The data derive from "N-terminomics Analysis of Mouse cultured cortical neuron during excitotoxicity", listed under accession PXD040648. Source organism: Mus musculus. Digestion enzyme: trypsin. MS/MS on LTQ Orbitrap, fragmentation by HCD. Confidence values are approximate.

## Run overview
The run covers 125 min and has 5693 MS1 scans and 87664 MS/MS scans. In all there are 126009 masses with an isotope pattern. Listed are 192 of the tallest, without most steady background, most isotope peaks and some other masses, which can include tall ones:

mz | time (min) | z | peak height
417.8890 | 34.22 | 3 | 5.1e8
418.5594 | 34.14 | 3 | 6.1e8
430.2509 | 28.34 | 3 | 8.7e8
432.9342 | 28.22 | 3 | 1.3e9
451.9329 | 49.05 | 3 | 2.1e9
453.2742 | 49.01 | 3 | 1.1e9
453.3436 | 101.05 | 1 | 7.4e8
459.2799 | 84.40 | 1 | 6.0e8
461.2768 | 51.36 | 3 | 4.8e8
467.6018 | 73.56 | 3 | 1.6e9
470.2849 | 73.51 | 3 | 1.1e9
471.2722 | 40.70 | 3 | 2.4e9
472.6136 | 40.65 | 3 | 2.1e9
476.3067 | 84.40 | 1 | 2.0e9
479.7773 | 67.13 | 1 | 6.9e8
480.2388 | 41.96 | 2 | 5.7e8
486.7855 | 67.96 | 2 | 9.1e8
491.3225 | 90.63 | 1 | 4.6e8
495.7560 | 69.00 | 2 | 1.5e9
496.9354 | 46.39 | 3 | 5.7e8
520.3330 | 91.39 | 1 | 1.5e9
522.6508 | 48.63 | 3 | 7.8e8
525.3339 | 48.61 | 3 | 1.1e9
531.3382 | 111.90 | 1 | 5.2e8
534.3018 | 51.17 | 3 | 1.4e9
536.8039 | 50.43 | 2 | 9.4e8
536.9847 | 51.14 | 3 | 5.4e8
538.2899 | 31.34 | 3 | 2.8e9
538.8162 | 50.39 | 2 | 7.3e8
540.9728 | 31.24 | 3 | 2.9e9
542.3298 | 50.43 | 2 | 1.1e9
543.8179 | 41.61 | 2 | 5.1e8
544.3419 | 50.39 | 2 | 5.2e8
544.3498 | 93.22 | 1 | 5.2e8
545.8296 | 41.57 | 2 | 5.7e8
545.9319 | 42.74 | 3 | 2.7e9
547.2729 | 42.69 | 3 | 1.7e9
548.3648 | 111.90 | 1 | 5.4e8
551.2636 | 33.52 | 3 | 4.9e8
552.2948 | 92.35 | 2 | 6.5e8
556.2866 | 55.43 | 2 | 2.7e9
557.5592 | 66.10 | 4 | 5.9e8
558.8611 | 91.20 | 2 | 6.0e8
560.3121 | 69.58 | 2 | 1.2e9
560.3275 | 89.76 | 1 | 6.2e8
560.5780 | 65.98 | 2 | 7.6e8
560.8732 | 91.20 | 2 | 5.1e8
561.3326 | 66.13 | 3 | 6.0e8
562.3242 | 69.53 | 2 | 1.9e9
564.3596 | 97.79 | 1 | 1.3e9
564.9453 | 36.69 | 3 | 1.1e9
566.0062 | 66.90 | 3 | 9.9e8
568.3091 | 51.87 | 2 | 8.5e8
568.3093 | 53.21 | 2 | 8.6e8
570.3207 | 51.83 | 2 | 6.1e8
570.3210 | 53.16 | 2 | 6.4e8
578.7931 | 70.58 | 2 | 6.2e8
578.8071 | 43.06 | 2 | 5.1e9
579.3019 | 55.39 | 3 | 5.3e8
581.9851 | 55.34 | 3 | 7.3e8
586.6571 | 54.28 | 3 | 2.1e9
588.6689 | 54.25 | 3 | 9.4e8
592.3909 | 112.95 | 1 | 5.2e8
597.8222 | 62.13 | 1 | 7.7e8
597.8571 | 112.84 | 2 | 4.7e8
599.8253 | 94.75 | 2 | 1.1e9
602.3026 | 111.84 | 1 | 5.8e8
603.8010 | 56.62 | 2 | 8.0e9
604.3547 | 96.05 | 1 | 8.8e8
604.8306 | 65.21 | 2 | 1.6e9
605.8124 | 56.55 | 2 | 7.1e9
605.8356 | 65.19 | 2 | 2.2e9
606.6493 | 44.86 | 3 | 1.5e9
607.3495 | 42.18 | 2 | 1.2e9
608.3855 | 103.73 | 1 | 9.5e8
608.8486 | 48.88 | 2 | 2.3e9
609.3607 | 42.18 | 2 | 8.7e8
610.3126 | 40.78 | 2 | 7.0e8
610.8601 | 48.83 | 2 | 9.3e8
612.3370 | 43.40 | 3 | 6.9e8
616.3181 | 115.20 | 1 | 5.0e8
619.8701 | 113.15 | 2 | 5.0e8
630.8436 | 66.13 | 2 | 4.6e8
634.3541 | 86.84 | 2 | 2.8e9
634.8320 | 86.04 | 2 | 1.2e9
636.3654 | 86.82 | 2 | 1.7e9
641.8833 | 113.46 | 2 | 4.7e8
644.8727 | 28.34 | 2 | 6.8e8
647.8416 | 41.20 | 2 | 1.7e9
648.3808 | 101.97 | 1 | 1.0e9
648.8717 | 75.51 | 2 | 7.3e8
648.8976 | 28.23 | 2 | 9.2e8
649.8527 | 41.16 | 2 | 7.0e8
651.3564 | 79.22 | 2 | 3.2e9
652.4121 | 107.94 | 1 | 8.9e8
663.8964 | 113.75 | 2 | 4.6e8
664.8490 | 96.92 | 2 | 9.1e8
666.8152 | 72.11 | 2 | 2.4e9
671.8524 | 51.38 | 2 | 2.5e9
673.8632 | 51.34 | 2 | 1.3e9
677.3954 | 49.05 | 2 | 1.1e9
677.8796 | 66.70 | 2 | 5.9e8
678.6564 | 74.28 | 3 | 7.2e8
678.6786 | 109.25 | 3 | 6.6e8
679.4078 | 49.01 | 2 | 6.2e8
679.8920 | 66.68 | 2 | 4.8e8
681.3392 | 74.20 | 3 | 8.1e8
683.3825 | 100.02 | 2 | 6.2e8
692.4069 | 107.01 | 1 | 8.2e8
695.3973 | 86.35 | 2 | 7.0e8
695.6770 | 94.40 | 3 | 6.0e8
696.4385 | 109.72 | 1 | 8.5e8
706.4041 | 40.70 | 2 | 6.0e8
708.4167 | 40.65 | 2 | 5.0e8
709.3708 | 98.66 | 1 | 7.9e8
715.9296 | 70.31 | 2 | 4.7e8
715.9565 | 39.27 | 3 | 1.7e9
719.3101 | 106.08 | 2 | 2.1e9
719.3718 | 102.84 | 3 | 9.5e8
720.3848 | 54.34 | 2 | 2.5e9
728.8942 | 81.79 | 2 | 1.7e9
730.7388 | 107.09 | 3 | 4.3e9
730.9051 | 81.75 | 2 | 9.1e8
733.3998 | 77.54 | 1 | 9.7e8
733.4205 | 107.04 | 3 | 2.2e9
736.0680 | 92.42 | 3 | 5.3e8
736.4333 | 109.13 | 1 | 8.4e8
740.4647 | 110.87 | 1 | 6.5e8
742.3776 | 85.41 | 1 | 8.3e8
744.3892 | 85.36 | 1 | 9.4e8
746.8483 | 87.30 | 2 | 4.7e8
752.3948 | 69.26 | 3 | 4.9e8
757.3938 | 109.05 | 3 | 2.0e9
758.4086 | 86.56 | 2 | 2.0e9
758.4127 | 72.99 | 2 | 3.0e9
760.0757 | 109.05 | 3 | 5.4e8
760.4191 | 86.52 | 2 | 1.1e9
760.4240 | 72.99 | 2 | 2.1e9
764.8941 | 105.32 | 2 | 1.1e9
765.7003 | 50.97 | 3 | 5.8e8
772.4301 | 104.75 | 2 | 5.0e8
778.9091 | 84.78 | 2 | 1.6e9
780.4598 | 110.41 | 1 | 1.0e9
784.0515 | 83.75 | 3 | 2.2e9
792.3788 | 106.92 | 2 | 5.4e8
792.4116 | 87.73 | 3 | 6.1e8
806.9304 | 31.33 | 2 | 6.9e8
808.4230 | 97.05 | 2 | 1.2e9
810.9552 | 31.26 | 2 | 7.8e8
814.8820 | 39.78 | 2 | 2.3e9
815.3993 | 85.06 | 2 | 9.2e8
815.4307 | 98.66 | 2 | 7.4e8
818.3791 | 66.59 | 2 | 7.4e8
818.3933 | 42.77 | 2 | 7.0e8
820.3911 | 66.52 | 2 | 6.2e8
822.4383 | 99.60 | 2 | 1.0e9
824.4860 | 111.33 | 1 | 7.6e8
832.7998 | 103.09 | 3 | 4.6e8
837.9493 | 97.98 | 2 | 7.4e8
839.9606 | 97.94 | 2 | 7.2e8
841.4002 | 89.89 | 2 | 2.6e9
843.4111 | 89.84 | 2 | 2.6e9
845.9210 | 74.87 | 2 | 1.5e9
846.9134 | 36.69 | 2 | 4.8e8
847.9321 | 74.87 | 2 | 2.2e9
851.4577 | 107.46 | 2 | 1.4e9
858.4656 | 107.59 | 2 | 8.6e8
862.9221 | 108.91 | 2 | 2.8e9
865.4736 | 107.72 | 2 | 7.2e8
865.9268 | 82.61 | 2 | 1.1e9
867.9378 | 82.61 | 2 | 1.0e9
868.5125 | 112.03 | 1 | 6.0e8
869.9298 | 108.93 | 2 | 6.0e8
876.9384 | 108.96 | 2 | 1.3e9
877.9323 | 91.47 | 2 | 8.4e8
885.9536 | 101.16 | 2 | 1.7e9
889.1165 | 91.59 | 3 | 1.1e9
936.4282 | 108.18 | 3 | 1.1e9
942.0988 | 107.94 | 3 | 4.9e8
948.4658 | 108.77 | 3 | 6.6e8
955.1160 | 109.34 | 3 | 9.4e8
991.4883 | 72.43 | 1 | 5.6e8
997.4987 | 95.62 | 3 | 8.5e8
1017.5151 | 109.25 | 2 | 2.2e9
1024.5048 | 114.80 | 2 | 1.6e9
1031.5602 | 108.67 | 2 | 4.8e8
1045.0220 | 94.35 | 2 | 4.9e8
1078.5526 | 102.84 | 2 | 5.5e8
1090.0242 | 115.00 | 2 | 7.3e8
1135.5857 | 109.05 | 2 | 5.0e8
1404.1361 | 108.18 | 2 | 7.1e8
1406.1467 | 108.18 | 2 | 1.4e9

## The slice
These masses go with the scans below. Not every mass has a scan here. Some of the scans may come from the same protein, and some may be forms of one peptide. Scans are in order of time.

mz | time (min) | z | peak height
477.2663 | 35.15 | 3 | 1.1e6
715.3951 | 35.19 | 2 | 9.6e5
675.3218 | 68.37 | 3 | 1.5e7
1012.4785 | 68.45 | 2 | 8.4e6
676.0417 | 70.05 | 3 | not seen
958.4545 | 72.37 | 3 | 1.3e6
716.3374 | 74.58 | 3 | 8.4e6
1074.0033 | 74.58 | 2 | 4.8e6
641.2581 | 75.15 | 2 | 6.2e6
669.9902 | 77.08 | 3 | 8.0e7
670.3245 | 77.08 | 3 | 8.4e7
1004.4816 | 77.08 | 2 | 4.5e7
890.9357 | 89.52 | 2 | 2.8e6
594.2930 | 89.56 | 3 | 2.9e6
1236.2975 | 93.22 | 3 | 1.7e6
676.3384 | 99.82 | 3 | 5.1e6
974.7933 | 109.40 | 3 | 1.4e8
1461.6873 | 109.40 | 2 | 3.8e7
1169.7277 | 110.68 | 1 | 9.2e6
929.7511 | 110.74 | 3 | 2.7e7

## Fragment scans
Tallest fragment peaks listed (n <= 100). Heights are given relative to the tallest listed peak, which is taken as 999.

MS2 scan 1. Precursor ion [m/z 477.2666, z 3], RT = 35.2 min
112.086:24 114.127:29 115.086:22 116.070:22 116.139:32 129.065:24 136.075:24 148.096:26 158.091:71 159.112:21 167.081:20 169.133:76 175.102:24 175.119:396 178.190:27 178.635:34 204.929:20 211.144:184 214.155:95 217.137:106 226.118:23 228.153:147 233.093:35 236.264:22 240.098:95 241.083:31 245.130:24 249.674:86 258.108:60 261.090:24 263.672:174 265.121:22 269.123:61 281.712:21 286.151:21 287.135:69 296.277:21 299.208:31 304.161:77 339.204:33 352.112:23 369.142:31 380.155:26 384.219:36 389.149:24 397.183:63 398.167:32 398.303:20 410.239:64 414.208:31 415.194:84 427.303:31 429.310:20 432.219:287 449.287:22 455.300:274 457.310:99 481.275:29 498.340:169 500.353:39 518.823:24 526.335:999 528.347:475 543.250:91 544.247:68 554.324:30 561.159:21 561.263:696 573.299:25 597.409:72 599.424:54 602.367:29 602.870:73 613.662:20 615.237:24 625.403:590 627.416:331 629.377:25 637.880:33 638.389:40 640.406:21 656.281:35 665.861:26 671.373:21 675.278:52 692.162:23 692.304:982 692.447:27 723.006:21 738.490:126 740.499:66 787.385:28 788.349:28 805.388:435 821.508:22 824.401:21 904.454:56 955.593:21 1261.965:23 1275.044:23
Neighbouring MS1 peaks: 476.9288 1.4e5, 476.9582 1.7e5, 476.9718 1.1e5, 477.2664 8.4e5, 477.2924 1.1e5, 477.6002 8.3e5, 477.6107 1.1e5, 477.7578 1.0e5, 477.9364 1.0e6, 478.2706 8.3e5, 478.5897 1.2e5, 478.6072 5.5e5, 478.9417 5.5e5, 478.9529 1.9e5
Labelled peaks:
mz,ion
175.119,y1
304.161,y2
432.219,y3
561.263,y4
692.304,y5
805.388,y6
904.454,y7
665.861,y11++
455.300,b4
228.153,b4++
526.335,b5
263.672,b5++
625.403,b6
738.490,b7
158.091,y1-NH3
286.151,y2-H2O
287.135,y2-NH3
414.208,y3-H2O
415.194,y3-NH3
543.250,y4-H2O
675.278,y5-NH3
427.303,a4
498.340,a5
597.409,a6
217.137,int. LM-CO
233.093,int. ME-CO
240.098,int. EQ-H2O
245.130,int. LM
258.108,int. EQ
261.090,int. ME
389.149,int. MEQ
112.086,immonium R-NH3
Rank 1: (+28.03)-AK(+28.03)QAAVLMEQER
Estimated confidence: 0.90
From: Splicing factor 3B subunit 2 (Sf3b2, Q3UJB0)

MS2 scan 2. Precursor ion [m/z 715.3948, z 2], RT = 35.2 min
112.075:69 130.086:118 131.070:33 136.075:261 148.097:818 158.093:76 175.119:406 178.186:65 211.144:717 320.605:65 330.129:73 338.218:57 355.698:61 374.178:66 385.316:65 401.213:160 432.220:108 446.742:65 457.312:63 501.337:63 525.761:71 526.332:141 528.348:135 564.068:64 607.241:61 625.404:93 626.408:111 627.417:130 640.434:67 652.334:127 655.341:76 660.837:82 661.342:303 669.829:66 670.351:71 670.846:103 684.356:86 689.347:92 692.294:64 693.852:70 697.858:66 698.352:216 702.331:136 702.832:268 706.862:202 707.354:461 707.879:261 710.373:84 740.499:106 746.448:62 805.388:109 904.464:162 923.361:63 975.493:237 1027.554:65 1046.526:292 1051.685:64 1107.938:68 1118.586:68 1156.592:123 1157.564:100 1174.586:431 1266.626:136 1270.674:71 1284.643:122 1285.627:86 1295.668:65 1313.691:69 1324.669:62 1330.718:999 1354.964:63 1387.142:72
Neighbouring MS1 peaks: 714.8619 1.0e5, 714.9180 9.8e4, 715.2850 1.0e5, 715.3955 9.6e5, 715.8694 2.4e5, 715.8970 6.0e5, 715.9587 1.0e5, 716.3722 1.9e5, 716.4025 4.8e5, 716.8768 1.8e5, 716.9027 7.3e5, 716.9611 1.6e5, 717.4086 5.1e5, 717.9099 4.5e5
Same neutral mass as scan 1, in a different charge state and at about the same time. Recurring here: that scan's b5, b6, y1, y3, y6 and y7.
Labelled peaks:
mz,ion
175.119,y1
432.220,y3
805.388,y6
904.464,y7
975.493,y8
1046.526,y9
1174.586,y10
1330.718,y11
526.332,b5
625.404,b6
158.093,y1-NH3
1156.592,y10-H2O
1157.564,y10-NH3
1313.691,y11-NH3
Rank 1: (+28.03)-AK(+28.03)QAAVLMEQER
Estimated confidence: 0.90
From: Splicing factor 3B subunit 2 (Sf3b2, Q3UJB0)

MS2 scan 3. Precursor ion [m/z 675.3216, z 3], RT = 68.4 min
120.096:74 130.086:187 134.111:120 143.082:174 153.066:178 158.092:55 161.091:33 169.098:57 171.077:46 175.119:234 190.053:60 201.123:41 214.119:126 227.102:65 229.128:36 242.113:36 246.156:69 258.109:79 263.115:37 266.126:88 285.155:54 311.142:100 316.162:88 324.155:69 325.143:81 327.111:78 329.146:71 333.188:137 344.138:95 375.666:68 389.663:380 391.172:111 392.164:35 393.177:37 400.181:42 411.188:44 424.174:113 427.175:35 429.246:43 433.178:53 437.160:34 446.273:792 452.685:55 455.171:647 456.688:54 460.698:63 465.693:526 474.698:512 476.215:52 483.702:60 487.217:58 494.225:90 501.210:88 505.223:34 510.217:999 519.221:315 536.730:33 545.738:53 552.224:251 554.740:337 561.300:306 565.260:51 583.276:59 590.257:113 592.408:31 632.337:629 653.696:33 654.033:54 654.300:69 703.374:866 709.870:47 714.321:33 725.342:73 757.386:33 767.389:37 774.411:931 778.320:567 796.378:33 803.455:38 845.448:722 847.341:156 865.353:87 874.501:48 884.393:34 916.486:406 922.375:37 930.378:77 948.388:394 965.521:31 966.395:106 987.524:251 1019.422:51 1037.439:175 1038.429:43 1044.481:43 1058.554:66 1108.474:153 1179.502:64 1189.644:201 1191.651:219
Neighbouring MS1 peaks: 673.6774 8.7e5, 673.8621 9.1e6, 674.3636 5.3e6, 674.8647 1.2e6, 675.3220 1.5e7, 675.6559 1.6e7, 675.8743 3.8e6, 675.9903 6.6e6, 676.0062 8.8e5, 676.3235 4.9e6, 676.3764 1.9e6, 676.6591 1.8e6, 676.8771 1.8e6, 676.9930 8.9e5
Labelled peaks:
mz,ion
175.119,y1
246.156,y2
333.188,y3
446.273,y4
561.300,y5
632.337,y6
703.374,y7
774.411,y8
845.448,y9
916.486,y10
987.524,y11
1058.554,y12
190.053,b1
327.111,b2
455.171,b3
552.224,b4
325.143,b5++
778.320,b6
389.663,b6++
865.353,b7
433.178,b7++
966.395,b8
483.702,b8++
1037.439,b9
519.221,b9++
1108.474,b10
554.740,b10++
1179.502,b11
590.257,b11++
158.092,y1-NH3
229.128,y2-NH3
316.162,y3-NH3
429.246,y4-NH3
757.386,y8-NH3
263.115,b2-CH4SO
391.172,b3-CH4SO
437.160,b3-H2O
714.321,b6-CH4SO
847.341,b7-H2O
424.174,b7-H2O++
948.388,b8-H2O
474.698,b8-H2O++
1019.422,b9-H2O
510.217,b9-H2O++
1044.481,b10-CH4SO
545.738,b10-H2O++
427.175,a3
143.082,int. AA
201.123,int. IS
214.119,int. AAA
227.102,int. PE
258.109,int. AAD
266.126,int. HQ
285.155,int. AAAA
324.155,int. PPE
329.146,int. AAAD
411.188,int. PPES
583.276,int. PPESTA
Rank 1: (+42.01)-M(+15.99)HQPPESTAAAAAAADISAR
Estimated confidence: 0.99
From: TSC22 domain family protein 1 (Tsc22d1, P62500)

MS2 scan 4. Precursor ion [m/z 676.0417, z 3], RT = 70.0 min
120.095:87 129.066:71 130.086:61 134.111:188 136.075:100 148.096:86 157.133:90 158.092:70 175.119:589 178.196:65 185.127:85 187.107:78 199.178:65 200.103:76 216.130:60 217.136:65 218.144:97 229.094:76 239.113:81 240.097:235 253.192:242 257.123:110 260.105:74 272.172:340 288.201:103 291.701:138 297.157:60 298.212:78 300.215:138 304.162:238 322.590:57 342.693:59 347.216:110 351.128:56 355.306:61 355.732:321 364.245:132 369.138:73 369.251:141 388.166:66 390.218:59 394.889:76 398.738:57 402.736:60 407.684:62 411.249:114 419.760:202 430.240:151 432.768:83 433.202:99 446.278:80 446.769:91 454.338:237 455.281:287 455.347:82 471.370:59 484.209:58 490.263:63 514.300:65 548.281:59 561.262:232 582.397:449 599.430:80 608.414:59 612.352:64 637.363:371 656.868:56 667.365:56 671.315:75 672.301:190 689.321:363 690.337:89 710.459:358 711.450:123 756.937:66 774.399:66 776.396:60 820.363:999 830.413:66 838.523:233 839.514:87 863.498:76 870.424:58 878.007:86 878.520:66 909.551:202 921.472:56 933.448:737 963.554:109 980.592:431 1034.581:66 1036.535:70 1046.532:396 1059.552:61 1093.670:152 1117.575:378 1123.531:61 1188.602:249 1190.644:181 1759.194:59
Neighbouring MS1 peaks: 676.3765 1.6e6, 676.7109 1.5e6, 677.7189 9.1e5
Labelled peaks:
mz,ion
175.119,y1
304.162,y2
433.202,y3
561.262,y4
689.321,y5
820.363,y6
933.448,y7
1046.532,y8
1117.575,y9
1188.602,y10
454.338,b4
582.397,b5
291.701,b5++
710.459,b6
355.732,b6++
838.523,b7
419.760,b7++
909.551,b8
455.281,b8++
980.592,b9
1093.670,b10
158.092,y1-NH3
671.315,y5-H2O
672.301,y5-NH3
253.192,b2-NH3
347.216,b6-NH3++
411.249,b7-NH3++
446.278,b8-H2O++
446.769,b8-NH3++
963.554,b9-NH3
355.306,a3
157.133,int. LA-CO
185.127,int. LA
200.103,int. AQ
257.123,int. QQ
260.105,int. MQ
298.212,int. ALL
369.251,int. AALL
388.166,int. MQQ
Rank 1: LK(+28.03)LAQQQAALLMQQEER
Estimated confidence: 0.85
Close rivals: another sequence or form (0.15)
From: Splicing factor 3B subunit 2 (Sf3b2, Q3UJB0)

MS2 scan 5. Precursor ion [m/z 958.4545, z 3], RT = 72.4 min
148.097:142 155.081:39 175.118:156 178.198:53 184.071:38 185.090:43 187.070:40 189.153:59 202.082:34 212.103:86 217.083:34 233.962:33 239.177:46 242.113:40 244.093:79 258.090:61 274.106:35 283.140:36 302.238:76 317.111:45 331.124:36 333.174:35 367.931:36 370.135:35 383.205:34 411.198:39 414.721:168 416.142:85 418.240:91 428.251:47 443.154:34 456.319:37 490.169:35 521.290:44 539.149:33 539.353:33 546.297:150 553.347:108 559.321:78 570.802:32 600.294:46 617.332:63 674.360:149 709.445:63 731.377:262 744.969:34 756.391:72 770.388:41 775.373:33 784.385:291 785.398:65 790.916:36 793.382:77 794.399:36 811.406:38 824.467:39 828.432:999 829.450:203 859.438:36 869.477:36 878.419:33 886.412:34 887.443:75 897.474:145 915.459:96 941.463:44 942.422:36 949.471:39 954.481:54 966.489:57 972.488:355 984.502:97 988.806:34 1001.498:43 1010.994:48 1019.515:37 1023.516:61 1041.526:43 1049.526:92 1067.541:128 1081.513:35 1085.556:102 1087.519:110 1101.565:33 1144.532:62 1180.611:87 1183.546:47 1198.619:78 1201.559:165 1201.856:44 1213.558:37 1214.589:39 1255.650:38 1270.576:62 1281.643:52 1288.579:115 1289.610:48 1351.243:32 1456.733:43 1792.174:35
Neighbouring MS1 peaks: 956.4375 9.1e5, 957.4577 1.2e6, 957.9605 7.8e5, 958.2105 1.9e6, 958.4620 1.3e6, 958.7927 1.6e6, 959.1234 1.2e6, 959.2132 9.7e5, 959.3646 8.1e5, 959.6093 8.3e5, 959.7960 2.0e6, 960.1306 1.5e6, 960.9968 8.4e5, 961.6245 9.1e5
Labelled peaks:
mz,ion
175.118,y1
418.240,y4
546.297,y6
617.332,y7
674.360,y8
731.377,y9
828.432,y10
414.721,y10++
915.459,y11
972.488,y12
1087.519,y13
1144.532,y14
1201.559,y15
1288.579,y16
784.385,b8
897.474,b9
984.502,b10
1085.556,b11
1198.619,b12
1255.650,b13
1456.733,b16
793.382,b17++
811.406,y10-NH3
954.481,y12-H2O
1183.546,y15-H2O
1270.576,y16-H2O
886.412,y22-NH3++
966.489,b10-H2O
1067.541,b11-H2O
1180.611,b12-H2O
942.422,b21-H2O++
756.391,a8
869.477,a9
155.081,int. PG
184.071,int. GSG-H2O
185.090,int. SP
187.070,int. GE
202.082,int. GSG
212.103,int. PGG
217.083,int. ES
242.113,int. GSP
244.093,int. AGD
274.106,int. GES
283.140,int. PGGA
317.111,int. SGGD
331.124,int. SGGE
411.198,int. PGGAGA
Rank 1: AAGDGDVK(+70.04)LSTLGSGGESGGDGSPGGAGATAAR
Estimated confidence: 0.75
Close rivals: another sequence or form (0.25)
From: Membrane-associated progesterone receptor component 2 (Pgrmc2, Q80UU9), if the peptide is right

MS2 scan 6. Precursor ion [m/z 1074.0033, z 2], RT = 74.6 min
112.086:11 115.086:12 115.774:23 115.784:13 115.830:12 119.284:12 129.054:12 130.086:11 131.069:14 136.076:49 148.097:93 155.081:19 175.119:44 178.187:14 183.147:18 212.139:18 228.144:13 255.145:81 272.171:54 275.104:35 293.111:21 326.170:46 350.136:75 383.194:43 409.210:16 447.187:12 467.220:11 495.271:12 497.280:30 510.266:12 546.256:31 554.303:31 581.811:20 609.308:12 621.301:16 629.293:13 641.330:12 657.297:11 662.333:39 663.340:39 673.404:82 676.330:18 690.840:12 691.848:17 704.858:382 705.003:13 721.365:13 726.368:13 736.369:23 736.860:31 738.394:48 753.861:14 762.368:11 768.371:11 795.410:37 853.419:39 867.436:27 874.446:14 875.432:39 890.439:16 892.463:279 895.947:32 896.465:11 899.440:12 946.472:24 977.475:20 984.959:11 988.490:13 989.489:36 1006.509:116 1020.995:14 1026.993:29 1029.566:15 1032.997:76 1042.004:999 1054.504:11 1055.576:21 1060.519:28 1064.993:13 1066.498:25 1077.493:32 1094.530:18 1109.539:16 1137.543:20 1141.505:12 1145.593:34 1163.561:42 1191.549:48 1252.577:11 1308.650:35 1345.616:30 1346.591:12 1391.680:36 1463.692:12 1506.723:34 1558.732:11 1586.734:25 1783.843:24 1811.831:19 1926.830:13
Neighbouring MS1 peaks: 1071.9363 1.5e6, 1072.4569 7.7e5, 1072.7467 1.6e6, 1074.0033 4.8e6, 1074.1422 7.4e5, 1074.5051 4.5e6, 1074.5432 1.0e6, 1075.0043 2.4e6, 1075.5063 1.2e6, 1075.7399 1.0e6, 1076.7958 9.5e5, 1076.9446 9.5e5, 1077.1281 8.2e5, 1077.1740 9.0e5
Labelled peaks:
mz,ion
175.119,y1
272.171,y2
497.280,y4
554.303,y5
641.330,y6
738.394,y7
795.410,y8
892.463,y9
1006.509,y10
581.811,y11++
663.340,y12++
736.860,y13++
899.440,y16++
293.111,b2
350.136,b3
447.187,b4
1141.505,b9
255.145,y2-NH3
721.365,y7-NH3
874.446,y9-H2O
875.432,y9-NH3
988.490,y10-H2O
989.489,y10-NH3
1145.593,y11-NH3
1308.650,y12-NH3
704.858,y13-CH4SO++
867.436,y16-CH4SO++
890.439,y16-H2O++
275.104,b2-H2O
657.297,b6-H2O
1191.549,b10-CH4SO
1345.616,b12-CH4SO
1586.734,b15-CH4SO
1811.831,b17-CH4SO
1042.004,p-CH4SO++
1064.993,p-H2O++
326.170,int. PLD
383.194,int. GPLD
112.086,immonium R-NH3
136.076,immonium Y
Rank 1: (+42.01)-SYGPLDM(+15.99)YRNPGPSGPQPR
Estimated confidence: 0.99
From: Syntaxin-12 (Stx12, Q9ER00)

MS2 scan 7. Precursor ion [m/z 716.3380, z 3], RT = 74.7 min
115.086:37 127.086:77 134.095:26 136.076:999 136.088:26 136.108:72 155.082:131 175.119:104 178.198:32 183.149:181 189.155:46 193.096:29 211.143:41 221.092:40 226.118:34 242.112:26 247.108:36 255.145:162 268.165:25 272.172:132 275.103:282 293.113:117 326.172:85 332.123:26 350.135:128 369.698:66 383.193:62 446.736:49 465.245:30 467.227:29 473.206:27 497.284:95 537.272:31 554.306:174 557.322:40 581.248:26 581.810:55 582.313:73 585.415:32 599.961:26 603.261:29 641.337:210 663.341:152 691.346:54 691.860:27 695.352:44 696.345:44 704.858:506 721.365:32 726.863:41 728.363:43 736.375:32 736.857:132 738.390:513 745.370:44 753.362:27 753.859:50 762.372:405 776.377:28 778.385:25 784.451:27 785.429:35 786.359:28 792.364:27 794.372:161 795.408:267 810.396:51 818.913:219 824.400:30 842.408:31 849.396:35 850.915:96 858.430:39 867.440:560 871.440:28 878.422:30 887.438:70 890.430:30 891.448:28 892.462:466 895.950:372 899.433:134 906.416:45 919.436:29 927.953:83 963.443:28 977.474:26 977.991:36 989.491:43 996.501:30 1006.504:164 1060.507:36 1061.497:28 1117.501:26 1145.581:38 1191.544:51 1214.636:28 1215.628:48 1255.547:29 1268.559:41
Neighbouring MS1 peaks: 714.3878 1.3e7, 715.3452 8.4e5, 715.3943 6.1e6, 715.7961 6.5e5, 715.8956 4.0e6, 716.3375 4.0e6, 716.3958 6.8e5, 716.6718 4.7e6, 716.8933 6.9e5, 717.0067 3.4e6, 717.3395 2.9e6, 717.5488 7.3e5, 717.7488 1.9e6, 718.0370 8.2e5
The same neutral mass as scan 6, in a different charge state and at about the same time. Recurring here: that scan's y7, y8, y9, y10, y11++, y12++, y13++ and y16++.
Labelled peaks:
mz,ion
175.119,y1
272.172,y2
497.284,y4
554.306,y5
641.337,y6
738.390,y7
369.698,y7++
795.408,y8
892.462,y9
446.736,y9++
1006.504,y10
581.810,y11++
663.341,y12++
736.857,y13++
794.372,y14++
850.915,y15++
899.433,y16++
599.961,y16+++
927.953,y17++
293.113,b2
350.135,b3
1255.547,b10
255.145,y2-NH3
537.272,y5-NH3
721.365,y7-NH3
778.385,y8-NH3
989.491,y10-NH3
1145.581,y11-NH3
704.858,y13-CH4SO++
762.372,y14-CH4SO++
818.913,y15-CH4SO++
842.408,y15-NH3++
867.440,y16-CH4SO++
890.430,y16-H2O++
895.950,y17-CH4SO++
919.436,y17-NH3++
275.103,b2-H2O
332.123,b3-H2O
1191.544,b10-CH4SO
127.086,int. GP-CO
155.082,int. GP
183.149,int. PL-CO
193.096,int. YG-CO
211.143,int. PL
221.092,int. YG
226.118,int. PQ
242.112,int. GPS
268.165,int. GPL
326.172,int. PLD
383.193,int. GPLD
467.227,int. PSGPQ
473.206,int. PLDM(+15.99)
581.248,int. M(+15.99)YRN
136.076,immonium Y
582.313,y11++ isotope
Rank 1: (+42.01)-SYGPLDM(+15.99)YRNPGPSGPQPR
Estimated confidence: 0.99
From: Syntaxin-12 (Stx12, Q9ER00)

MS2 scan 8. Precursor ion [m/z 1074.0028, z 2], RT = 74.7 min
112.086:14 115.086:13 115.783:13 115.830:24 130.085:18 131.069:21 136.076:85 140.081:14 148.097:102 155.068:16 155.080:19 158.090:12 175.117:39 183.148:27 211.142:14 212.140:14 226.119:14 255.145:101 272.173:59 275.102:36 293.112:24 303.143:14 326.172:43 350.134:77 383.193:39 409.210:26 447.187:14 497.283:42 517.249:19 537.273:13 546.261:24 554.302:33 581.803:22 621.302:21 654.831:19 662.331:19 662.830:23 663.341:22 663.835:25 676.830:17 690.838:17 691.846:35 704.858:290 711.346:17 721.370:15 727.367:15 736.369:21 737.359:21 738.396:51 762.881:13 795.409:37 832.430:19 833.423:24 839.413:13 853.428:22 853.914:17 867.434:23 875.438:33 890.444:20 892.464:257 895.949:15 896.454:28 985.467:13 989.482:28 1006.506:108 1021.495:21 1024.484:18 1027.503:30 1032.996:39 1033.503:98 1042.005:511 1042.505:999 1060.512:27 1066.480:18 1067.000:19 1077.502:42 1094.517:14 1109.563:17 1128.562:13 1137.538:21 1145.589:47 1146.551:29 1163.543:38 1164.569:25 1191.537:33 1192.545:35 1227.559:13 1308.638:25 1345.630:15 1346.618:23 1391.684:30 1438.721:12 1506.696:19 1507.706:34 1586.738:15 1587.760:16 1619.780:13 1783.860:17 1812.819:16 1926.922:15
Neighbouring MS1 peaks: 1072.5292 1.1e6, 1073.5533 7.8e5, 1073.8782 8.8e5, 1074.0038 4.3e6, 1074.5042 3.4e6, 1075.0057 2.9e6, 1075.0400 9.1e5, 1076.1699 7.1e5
Same precursor as scan 6 and at about the same time. Shared peaks include that scan's y4, y5, y7, y8, y9, y10, y11++ and y12++.
Labelled peaks:
mz,ion
175.117,y1
272.173,y2
497.283,y4
554.302,y5
738.396,y7
795.409,y8
892.464,y9
1006.506,y10
581.803,y11++
663.341,y12++
1587.760,y14
293.112,b2
350.134,b3
447.187,b4
1506.696,b13
158.090,y1-NH3
255.145,y2-NH3
537.273,y5-NH3
721.370,y7-NH3
875.438,y9-NH3
989.482,y10-NH3
1145.589,y11-NH3
1308.638,y12-NH3
654.831,y12-NH3++
890.444,y16-H2O++
275.102,b2-H2O
1077.502,b9-CH4SO
1191.537,b10-CH4SO
1042.005,p-CH4SO++
326.172,int. PLD
383.193,int. GPLD
112.086,immonium R-NH3
136.076,immonium Y
1042.505,p-CH4SO++ isotope
1192.545,b10-CH4SO isotope
1507.706,b13 isotope
Rank 1: (+42.01)-SYGPLDM(+15.99)YRNPGPSGPQPR
Estimated confidence: 0.99
From: Syntaxin-12 (Stx12, Q9ER00)

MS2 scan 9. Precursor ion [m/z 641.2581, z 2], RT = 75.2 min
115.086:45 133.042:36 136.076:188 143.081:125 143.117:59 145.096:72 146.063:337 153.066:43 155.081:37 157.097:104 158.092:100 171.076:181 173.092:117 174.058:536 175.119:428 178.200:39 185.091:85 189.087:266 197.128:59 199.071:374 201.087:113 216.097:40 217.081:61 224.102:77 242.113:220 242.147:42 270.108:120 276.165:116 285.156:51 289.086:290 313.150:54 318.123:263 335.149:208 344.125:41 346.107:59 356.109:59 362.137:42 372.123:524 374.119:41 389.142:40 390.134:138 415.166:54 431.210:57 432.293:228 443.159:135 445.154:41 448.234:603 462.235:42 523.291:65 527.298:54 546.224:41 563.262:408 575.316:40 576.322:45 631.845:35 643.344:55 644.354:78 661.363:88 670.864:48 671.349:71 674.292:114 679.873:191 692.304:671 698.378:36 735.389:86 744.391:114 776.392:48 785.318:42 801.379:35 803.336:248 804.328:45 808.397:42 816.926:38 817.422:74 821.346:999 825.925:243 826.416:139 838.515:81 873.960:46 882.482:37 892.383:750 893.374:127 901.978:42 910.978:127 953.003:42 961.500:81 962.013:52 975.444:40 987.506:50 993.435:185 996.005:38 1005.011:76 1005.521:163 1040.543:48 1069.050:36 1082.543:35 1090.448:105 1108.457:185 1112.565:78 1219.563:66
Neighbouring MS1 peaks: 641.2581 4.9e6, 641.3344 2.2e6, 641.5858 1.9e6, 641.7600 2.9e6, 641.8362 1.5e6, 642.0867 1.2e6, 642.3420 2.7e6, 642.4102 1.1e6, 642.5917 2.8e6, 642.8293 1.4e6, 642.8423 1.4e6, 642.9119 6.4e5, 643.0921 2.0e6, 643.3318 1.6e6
Labelled peaks:
mz,ion
175.119,y1
335.149,y2
448.234,y3
563.262,y4
692.304,y5
821.346,y6
892.383,y7
993.435,y8
1108.457,y9
174.058,b1
289.086,b2
390.134,b3
158.092,y1-NH3
318.123,y2-NH3
431.210,y3-NH3
674.292,y5-H2O
803.336,y6-H2O
1090.448,y9-H2O
372.123,b3-H2O
443.159,b4-H2O
146.063,a1
362.137,a3
145.096,int. TA-CO
155.081,int. TA-H2O
173.092,int. TA
189.087,int. DT-CO
199.071,int. DT-H2O
201.087,int. AE
217.081,int. DT
356.109,int. EED-H2O
374.119,int. EED
445.154,int. AEED
133.042,immonium C(cam)
Rank 1: (+42.01)-MDTAEEDIC(+57.02)R
Estimated confidence: 0.99
From: E3 ubiquitin-protein ligase MARCHF6 (Marchf6, Q6ZQ89)

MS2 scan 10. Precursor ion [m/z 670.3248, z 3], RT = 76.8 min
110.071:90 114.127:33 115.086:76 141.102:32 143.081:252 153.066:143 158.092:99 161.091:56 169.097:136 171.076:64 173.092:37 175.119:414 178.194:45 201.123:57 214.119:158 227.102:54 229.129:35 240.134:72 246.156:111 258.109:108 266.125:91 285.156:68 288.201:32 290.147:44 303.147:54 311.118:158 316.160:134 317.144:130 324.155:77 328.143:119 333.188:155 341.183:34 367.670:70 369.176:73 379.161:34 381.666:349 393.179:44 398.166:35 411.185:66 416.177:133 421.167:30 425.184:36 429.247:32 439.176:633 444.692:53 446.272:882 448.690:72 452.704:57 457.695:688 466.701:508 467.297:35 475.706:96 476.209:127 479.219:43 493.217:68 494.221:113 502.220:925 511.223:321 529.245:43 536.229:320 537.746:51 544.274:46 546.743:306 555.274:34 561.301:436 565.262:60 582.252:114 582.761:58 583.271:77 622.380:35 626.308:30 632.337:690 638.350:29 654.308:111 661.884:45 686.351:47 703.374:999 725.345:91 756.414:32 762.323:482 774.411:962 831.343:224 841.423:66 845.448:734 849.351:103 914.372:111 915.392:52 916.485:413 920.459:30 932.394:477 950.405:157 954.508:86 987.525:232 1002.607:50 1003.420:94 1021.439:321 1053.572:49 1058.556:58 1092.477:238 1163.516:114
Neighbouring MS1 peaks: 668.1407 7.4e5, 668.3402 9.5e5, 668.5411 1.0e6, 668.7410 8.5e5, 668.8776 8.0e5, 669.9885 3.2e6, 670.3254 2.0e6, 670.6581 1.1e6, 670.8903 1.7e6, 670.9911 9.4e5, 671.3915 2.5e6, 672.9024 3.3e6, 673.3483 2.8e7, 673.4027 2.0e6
Compared with scan 3, this peptide measures about 14.99 Da lighter. Shared peaks include that scan's y5, y6, y7, y8, y9, y10, y11 and y12. Shifted by that mass, divided by the ion's charge: that scan's b11++ to 582.761.
Labelled peaks:
mz,ion
175.119,y1
246.156,y2
333.188,y3
446.272,y4
561.301,y5
632.337,y6
703.374,y7
774.411,y8
845.448,y9
916.485,y10
987.525,y11
1058.556,y12
582.761,b11++
158.092,y1-NH3
229.129,y2-NH3
316.160,y3-NH3
429.247,y4-NH3
544.274,y5-NH3
686.351,y7-NH3
214.119,int. AAA
258.109,int. AAD
285.156,int. AAAA
324.155,int. PPE
411.185,int. PPES
583.271,int. PPESTA
110.071,immonium H
Rank 1: (+43.01)-MHQPPESTAAAAAAADISAR
Estimated confidence: 0.70
Close rivals: another sequence or form (0.30)
From: TSC22 domain family protein 1 (Tsc22d1, P62500), if the peptide is right

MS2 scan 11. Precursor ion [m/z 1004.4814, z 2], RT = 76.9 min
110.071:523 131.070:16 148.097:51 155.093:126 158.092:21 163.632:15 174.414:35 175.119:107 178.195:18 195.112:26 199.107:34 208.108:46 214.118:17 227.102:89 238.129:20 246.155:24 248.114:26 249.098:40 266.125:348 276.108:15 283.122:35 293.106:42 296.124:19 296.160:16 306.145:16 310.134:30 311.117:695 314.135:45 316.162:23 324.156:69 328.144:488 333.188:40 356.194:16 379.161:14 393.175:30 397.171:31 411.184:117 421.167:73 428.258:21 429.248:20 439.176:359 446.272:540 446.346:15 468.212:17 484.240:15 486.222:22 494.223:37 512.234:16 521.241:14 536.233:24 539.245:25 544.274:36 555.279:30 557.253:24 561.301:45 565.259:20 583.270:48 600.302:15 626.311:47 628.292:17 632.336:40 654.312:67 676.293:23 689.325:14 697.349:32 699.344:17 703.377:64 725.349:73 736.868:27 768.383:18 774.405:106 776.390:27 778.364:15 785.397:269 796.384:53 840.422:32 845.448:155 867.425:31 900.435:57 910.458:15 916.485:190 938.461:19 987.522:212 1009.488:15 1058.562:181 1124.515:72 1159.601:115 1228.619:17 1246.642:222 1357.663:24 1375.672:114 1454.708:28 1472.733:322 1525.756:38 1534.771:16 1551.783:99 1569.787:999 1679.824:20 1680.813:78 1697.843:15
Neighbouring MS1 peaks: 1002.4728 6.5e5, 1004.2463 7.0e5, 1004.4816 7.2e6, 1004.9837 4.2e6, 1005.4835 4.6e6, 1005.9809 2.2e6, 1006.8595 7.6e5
Relative to scan 3, the neutral mass is about 15.99 Da lighter. Recurring here: scan 3's y5, y6, y7, y8, y9, y10, y11 and y12. Shifted by that mass: that scan's b2 to 311.117, b3 to 439.176, b4 to 536.233.
Labelled peaks:
mz,ion
175.119,y1
246.155,y2
333.188,y3
446.272,y4
561.301,y5
632.336,y6
703.377,y7
774.405,y8
845.448,y9
916.485,y10
987.522,y11
1058.562,y12
1159.601,y13
1246.642,y14
1375.672,y15
1472.733,y16
736.868,y16++
1569.787,y17
785.397,y17++
1697.843,y18
311.117,b2
439.176,b3
536.233,b4
158.092,y1-NH3
316.162,y3-NH3
428.258,y4-H2O
429.248,y4-NH3
544.274,y5-NH3
1228.619,y14-H2O
1357.663,y15-H2O
1454.708,y16-H2O
1551.783,y17-H2O
776.390,y17-H2O++
1679.824,y18-H2O
1680.813,y18-NH3
840.422,y18-H2O++
293.106,b2-H2O
421.167,b3-H2O
283.122,a2
411.184,a3
195.112,int. PP
199.107,int. PE-CO
214.118,int. AAA
227.102,int. PE
238.129,int. HQ-CO
266.125,int. HQ
296.124,int. PES-H2O
306.145,int. PPE-H2O
314.135,int. PES
324.156,int. PPE
486.222,int. PESTA
512.234,int. PPEST
557.253,int. PESTAA
583.270,int. PPESTA
110.071,immonium H
Rank 1: (+42.01)-MHQPPESTAAAAAAADISAR
Estimated confidence: 0.99
From: TSC22 domain family protein 1 (Tsc22d1, P62500)

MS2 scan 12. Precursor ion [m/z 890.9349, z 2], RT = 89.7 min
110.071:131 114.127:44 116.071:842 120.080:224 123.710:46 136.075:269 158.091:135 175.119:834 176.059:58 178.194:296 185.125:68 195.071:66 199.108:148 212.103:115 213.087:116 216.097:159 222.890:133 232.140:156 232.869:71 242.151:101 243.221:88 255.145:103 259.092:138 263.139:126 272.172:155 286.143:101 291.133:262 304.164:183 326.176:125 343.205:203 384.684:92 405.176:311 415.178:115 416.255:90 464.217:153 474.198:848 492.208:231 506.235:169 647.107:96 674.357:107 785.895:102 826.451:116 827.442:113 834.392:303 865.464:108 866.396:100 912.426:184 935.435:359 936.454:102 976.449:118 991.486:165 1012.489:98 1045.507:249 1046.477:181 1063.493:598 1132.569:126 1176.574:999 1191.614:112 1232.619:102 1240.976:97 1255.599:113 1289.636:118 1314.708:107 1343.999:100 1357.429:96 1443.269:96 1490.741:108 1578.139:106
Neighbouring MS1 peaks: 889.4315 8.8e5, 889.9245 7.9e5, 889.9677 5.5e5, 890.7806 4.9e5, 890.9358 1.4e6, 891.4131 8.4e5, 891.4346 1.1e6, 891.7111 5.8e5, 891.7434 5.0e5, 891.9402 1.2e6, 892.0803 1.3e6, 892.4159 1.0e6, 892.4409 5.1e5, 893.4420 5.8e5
Labelled peaks:
mz,ion
175.119,y1
674.357,y6
834.392,y7
935.435,y8
1063.493,y9
1176.574,y10
1490.741,y13
291.133,b2
405.176,b3
492.208,b4
158.091,y1-NH3
1046.477,y9-NH3
474.198,b4-H2O
116.071,a1
263.139,a2
242.151,int. IQ
120.080,immonium F
Rank 1: (+28.03)-DFNSIIQTC(+57.02)SGNIQR
Estimated confidence: 0.90
From: Syntaxin-12 (Stx12, Q9ER00)

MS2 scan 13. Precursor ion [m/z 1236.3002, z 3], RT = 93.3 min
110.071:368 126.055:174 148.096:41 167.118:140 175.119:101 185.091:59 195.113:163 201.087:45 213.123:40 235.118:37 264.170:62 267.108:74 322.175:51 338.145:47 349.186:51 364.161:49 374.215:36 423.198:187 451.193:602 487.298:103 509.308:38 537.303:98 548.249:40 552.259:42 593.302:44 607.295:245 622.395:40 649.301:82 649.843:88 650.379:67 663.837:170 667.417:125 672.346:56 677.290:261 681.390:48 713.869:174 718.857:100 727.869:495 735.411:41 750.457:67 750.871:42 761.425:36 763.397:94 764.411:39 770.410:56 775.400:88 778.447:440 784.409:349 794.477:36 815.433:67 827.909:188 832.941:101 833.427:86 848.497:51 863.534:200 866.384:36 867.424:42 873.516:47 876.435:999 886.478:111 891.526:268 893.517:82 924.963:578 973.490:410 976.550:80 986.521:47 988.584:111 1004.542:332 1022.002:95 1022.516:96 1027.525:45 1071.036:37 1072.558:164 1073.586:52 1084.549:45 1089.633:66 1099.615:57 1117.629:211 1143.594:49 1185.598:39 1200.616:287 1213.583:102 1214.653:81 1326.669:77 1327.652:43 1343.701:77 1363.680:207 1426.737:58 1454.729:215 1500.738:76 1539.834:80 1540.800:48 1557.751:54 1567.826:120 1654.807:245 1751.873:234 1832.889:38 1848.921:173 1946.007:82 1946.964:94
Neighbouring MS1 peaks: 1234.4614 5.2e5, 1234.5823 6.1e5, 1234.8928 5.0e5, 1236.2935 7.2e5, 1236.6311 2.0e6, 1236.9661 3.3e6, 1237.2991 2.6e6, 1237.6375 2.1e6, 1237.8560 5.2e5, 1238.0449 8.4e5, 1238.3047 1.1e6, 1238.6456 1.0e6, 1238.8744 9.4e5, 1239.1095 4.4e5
Labelled peaks:
mz,ion
175.119,y1
374.215,y3
487.298,y4
815.433,y7
886.478,y8
1072.558,y9
1143.594,y10
1200.616,y11
1363.680,y12
1500.738,y13
750.871,y13++
1557.751,y14
1654.807,y15
827.909,y15++
1751.873,y16
876.435,y16++
1848.921,y17
924.963,y17++
973.490,y18++
1022.002,y19++
1027.525,b9
1084.549,b10
1213.583,b11
607.295,b11++
1326.669,b12
663.837,b12++
1454.729,b13
727.869,b13++
1567.826,b14
784.409,b14++
832.941,b15++
867.424,y16-H2O++
718.857,b13-H2O++
775.400,b14-H2O++
1185.598,a11
1426.737,a13
167.118,int. PP-CO
195.113,int. PP
201.087,int. AE
235.118,int. HP
267.108,int. EH
338.145,int. AEH
349.186,int. PPPG
364.161,int. EHP
552.259,int. PPGHY
110.071,immonium H
Rank 1: AAEHPEPPK(+70.04)GELQLPPPPPPGHYGAWAAQELQAR
Estimated confidence: 0.50
Close rivals: another sequence or form (0.50)
From: Splicing factor 3B subunit 2 (Sf3b2, Q3UJB0), if the peptide is right

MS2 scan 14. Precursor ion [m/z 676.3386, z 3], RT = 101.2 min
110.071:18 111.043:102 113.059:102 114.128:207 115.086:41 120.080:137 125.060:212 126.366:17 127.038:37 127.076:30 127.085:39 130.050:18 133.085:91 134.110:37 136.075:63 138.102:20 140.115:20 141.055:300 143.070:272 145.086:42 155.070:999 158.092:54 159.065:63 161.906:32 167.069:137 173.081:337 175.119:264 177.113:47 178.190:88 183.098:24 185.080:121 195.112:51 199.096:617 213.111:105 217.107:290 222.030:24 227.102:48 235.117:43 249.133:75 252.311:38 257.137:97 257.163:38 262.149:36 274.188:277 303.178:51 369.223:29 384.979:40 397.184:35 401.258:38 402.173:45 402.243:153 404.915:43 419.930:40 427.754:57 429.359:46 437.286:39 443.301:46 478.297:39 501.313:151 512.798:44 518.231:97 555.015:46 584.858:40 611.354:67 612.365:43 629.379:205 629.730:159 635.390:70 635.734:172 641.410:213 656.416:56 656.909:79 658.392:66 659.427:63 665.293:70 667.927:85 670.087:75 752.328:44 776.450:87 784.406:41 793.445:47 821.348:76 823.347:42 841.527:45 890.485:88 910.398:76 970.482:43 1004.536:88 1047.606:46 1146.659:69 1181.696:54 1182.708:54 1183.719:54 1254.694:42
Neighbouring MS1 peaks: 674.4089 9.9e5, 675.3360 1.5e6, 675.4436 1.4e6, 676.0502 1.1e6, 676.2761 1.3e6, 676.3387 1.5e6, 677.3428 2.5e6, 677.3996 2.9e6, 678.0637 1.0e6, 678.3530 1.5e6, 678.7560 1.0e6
Labelled peaks:
mz,ion
175.119,y1
303.178,y2
402.243,y3
501.313,y4
629.379,y5
776.450,y6
890.485,y7
1004.536,y8
518.231,b4
665.293,b5
752.328,b6
910.398,b8
158.092,y1-NH3
821.348,b7-H2O
114.128,a1
120.080,immonium F
Rank 1: (+28.03)-LM(+15.99)NDFSSALNNFQVVQR
Estimated confidence: 0.90
From: Syntaxin-12 (Stx12, Q9ER00)

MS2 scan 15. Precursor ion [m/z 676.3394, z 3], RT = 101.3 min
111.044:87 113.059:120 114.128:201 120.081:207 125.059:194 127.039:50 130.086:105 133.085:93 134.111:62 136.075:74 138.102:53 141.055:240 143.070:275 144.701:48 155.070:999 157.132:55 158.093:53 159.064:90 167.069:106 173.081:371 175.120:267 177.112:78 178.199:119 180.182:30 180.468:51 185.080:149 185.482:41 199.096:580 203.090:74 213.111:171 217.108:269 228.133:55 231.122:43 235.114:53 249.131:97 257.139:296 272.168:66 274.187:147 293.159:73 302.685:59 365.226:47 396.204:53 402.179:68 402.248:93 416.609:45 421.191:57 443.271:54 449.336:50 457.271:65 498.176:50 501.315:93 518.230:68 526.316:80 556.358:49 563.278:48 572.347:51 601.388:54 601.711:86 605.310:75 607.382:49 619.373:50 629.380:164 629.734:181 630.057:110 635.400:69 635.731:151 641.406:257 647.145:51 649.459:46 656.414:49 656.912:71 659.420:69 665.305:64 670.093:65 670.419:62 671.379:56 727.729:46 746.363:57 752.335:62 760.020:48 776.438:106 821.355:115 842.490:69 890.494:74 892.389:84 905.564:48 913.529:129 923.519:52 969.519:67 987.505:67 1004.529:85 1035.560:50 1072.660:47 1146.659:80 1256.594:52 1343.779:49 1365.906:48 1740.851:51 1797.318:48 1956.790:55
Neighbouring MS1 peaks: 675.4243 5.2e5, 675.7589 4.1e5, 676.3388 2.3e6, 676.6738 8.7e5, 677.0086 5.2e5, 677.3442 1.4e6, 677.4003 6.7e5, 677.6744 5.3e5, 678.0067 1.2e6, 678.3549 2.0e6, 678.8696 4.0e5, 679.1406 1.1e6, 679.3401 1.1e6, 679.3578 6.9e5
The same precursor as scan 14 and at about the same time. The peaks in common include that scan's b6, y1, y3, y4, y5, y6, y7 and y8.
Labelled peaks:
mz,ion
175.120,y1
402.248,y3
501.315,y4
629.380,y5
776.438,y6
890.494,y7
1004.529,y8
518.230,b4
665.305,b5
752.335,b6
158.093,y1-NH3
987.505,y8-NH3
821.355,b7-H2O
892.389,b8-H2O
114.128,a1
120.081,immonium F
Rank 1: (+28.03)-LM(+15.99)NDFSSALNNFQVVQR
Estimated confidence: 0.90
From: Syntaxin-12 (Stx12, Q9ER00)

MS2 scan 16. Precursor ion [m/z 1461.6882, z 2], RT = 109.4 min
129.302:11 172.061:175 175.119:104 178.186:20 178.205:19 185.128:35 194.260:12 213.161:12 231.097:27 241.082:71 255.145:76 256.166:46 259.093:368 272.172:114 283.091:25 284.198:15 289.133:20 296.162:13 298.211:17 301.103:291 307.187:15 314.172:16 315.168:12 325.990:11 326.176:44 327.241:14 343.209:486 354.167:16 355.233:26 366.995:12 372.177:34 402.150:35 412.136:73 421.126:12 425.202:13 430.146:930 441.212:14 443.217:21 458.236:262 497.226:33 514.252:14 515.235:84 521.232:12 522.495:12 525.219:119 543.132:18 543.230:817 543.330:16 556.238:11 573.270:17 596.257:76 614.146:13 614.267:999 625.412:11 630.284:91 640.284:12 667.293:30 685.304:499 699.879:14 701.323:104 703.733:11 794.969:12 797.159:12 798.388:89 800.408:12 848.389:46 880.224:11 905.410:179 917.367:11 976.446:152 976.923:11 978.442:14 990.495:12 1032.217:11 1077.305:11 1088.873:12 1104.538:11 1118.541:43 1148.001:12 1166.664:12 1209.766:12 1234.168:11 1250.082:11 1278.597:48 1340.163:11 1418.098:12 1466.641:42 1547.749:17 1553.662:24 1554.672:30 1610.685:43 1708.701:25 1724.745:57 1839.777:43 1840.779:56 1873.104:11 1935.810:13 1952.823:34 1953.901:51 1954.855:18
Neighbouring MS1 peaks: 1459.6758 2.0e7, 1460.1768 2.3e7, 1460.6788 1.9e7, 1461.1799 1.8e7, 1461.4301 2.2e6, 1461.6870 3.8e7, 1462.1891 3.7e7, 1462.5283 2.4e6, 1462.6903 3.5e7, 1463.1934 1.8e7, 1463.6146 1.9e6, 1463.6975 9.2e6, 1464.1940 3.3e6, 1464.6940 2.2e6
Labelled peaks:
mz,ion
175.119,y1
272.172,y2
343.209,y3
458.236,y4
573.270,y5
630.284,y6
1118.541,y11
1278.597,y12
1466.641,y14
1553.662,y15
1610.685,y16
1724.745,y17
1839.777,y18
701.323,b6
255.145,y2-NH3
441.212,y4-NH3
556.238,y5-NH3
284.198,int. ALV
314.172,int. VVD
1554.672,y15 isotope
1840.779,y18 isotope
Rank 1: (+28.03)-VDDELTALVVDNGSGMC(+57.02)K(+28.03)AGFGGDDAPR
Estimated confidence: 0.90
From: Beta-actin-like protein 2 (Actbl2, Q8BFZ3)

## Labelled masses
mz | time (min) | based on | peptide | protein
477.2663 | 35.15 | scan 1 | (+28.03)-AK(+28.03)QAAVLMEQER | Sf3b2
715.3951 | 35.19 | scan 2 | (+28.03)-AK(+28.03)QAAVLMEQER | Sf3b2
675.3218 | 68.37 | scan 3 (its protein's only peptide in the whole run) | (+42.01)-M(+15.99)HQPPESTAAAAAAADISAR | Tsc22d1 (rests on one peptide)
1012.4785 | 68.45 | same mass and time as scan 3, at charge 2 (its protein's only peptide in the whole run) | (+42.01)-M(+15.99)HQPPESTAAAAAAADISAR | Tsc22d1 (rests on one peptide)
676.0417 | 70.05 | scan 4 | LK(+28.03)LAQQQAALLMQQEER | Sf3b2
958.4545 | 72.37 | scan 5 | AAGDGDVK(+70.04)LSTLGSGGESGGDGSPGGAGATAAR (uncertain) | Pgrmc2, if the peptide is right
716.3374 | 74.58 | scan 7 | (+42.01)-SYGPLDM(+15.99)YRNPGPSGPQPR | Stx12
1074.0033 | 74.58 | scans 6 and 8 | (+42.01)-SYGPLDM(+15.99)YRNPGPSGPQPR | Stx12
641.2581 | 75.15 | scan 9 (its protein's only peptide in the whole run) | (+42.01)-MDTAEEDIC(+57.02)R | Marchf6 (rests on one peptide)
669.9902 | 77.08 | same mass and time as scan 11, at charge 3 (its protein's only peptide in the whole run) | (+42.01)-MHQPPESTAAAAAAADISAR | Tsc22d1 (rests on one peptide)
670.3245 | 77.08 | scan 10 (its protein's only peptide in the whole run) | (+43.01)-MHQPPESTAAAAAAADISAR (uncertain) | Tsc22d1, if the peptide is right (rests on one peptide)
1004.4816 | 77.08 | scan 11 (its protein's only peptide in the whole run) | (+42.01)-MHQPPESTAAAAAAADISAR | Tsc22d1 (rests on one peptide)
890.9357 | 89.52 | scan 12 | (+28.03)-DFNSIIQTC(+57.02)SGNIQR | Stx12
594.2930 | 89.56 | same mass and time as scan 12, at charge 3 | (+28.03)-DFNSIIQTC(+57.02)SGNIQR | Stx12
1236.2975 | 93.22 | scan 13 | AAEHPEPPK(+70.04)GELQLPPPPPPGHYGAWAAQELQAR (uncertain) | Sf3b2, if the peptide is right
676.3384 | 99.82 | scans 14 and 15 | (+28.03)-LM(+15.99)NDFSSALNNFQVVQR | Stx12
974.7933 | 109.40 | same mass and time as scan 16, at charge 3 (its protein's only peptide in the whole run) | (+28.03)-VDDELTALVVDNGSGMC(+57.02)K(+28.03)AGFGGDDAPR | Actbl2 (rests on one peptide)
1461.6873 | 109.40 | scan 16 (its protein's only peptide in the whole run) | (+28.03)-VDDELTALVVDNGSGMC(+57.02)K(+28.03)AGFGGDDAPR | Actbl2 (rests on one peptide)
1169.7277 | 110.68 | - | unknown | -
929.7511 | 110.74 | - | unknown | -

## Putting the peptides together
- Scans 1, 2 and 4: 2 peptides of Splicing factor 3B subunit 2 (Sf3b2, Q3UJB0). These scans cover residues 147-175 of its 878 residues. Scan 13 may belong here too.
- Scans 6, 7, 8, 12, 14 and 15: 3 peptides of Syntaxin-12 (Stx12, Q9ER00). These scans cover residues 2-35 and 106-122 of its 274 residues.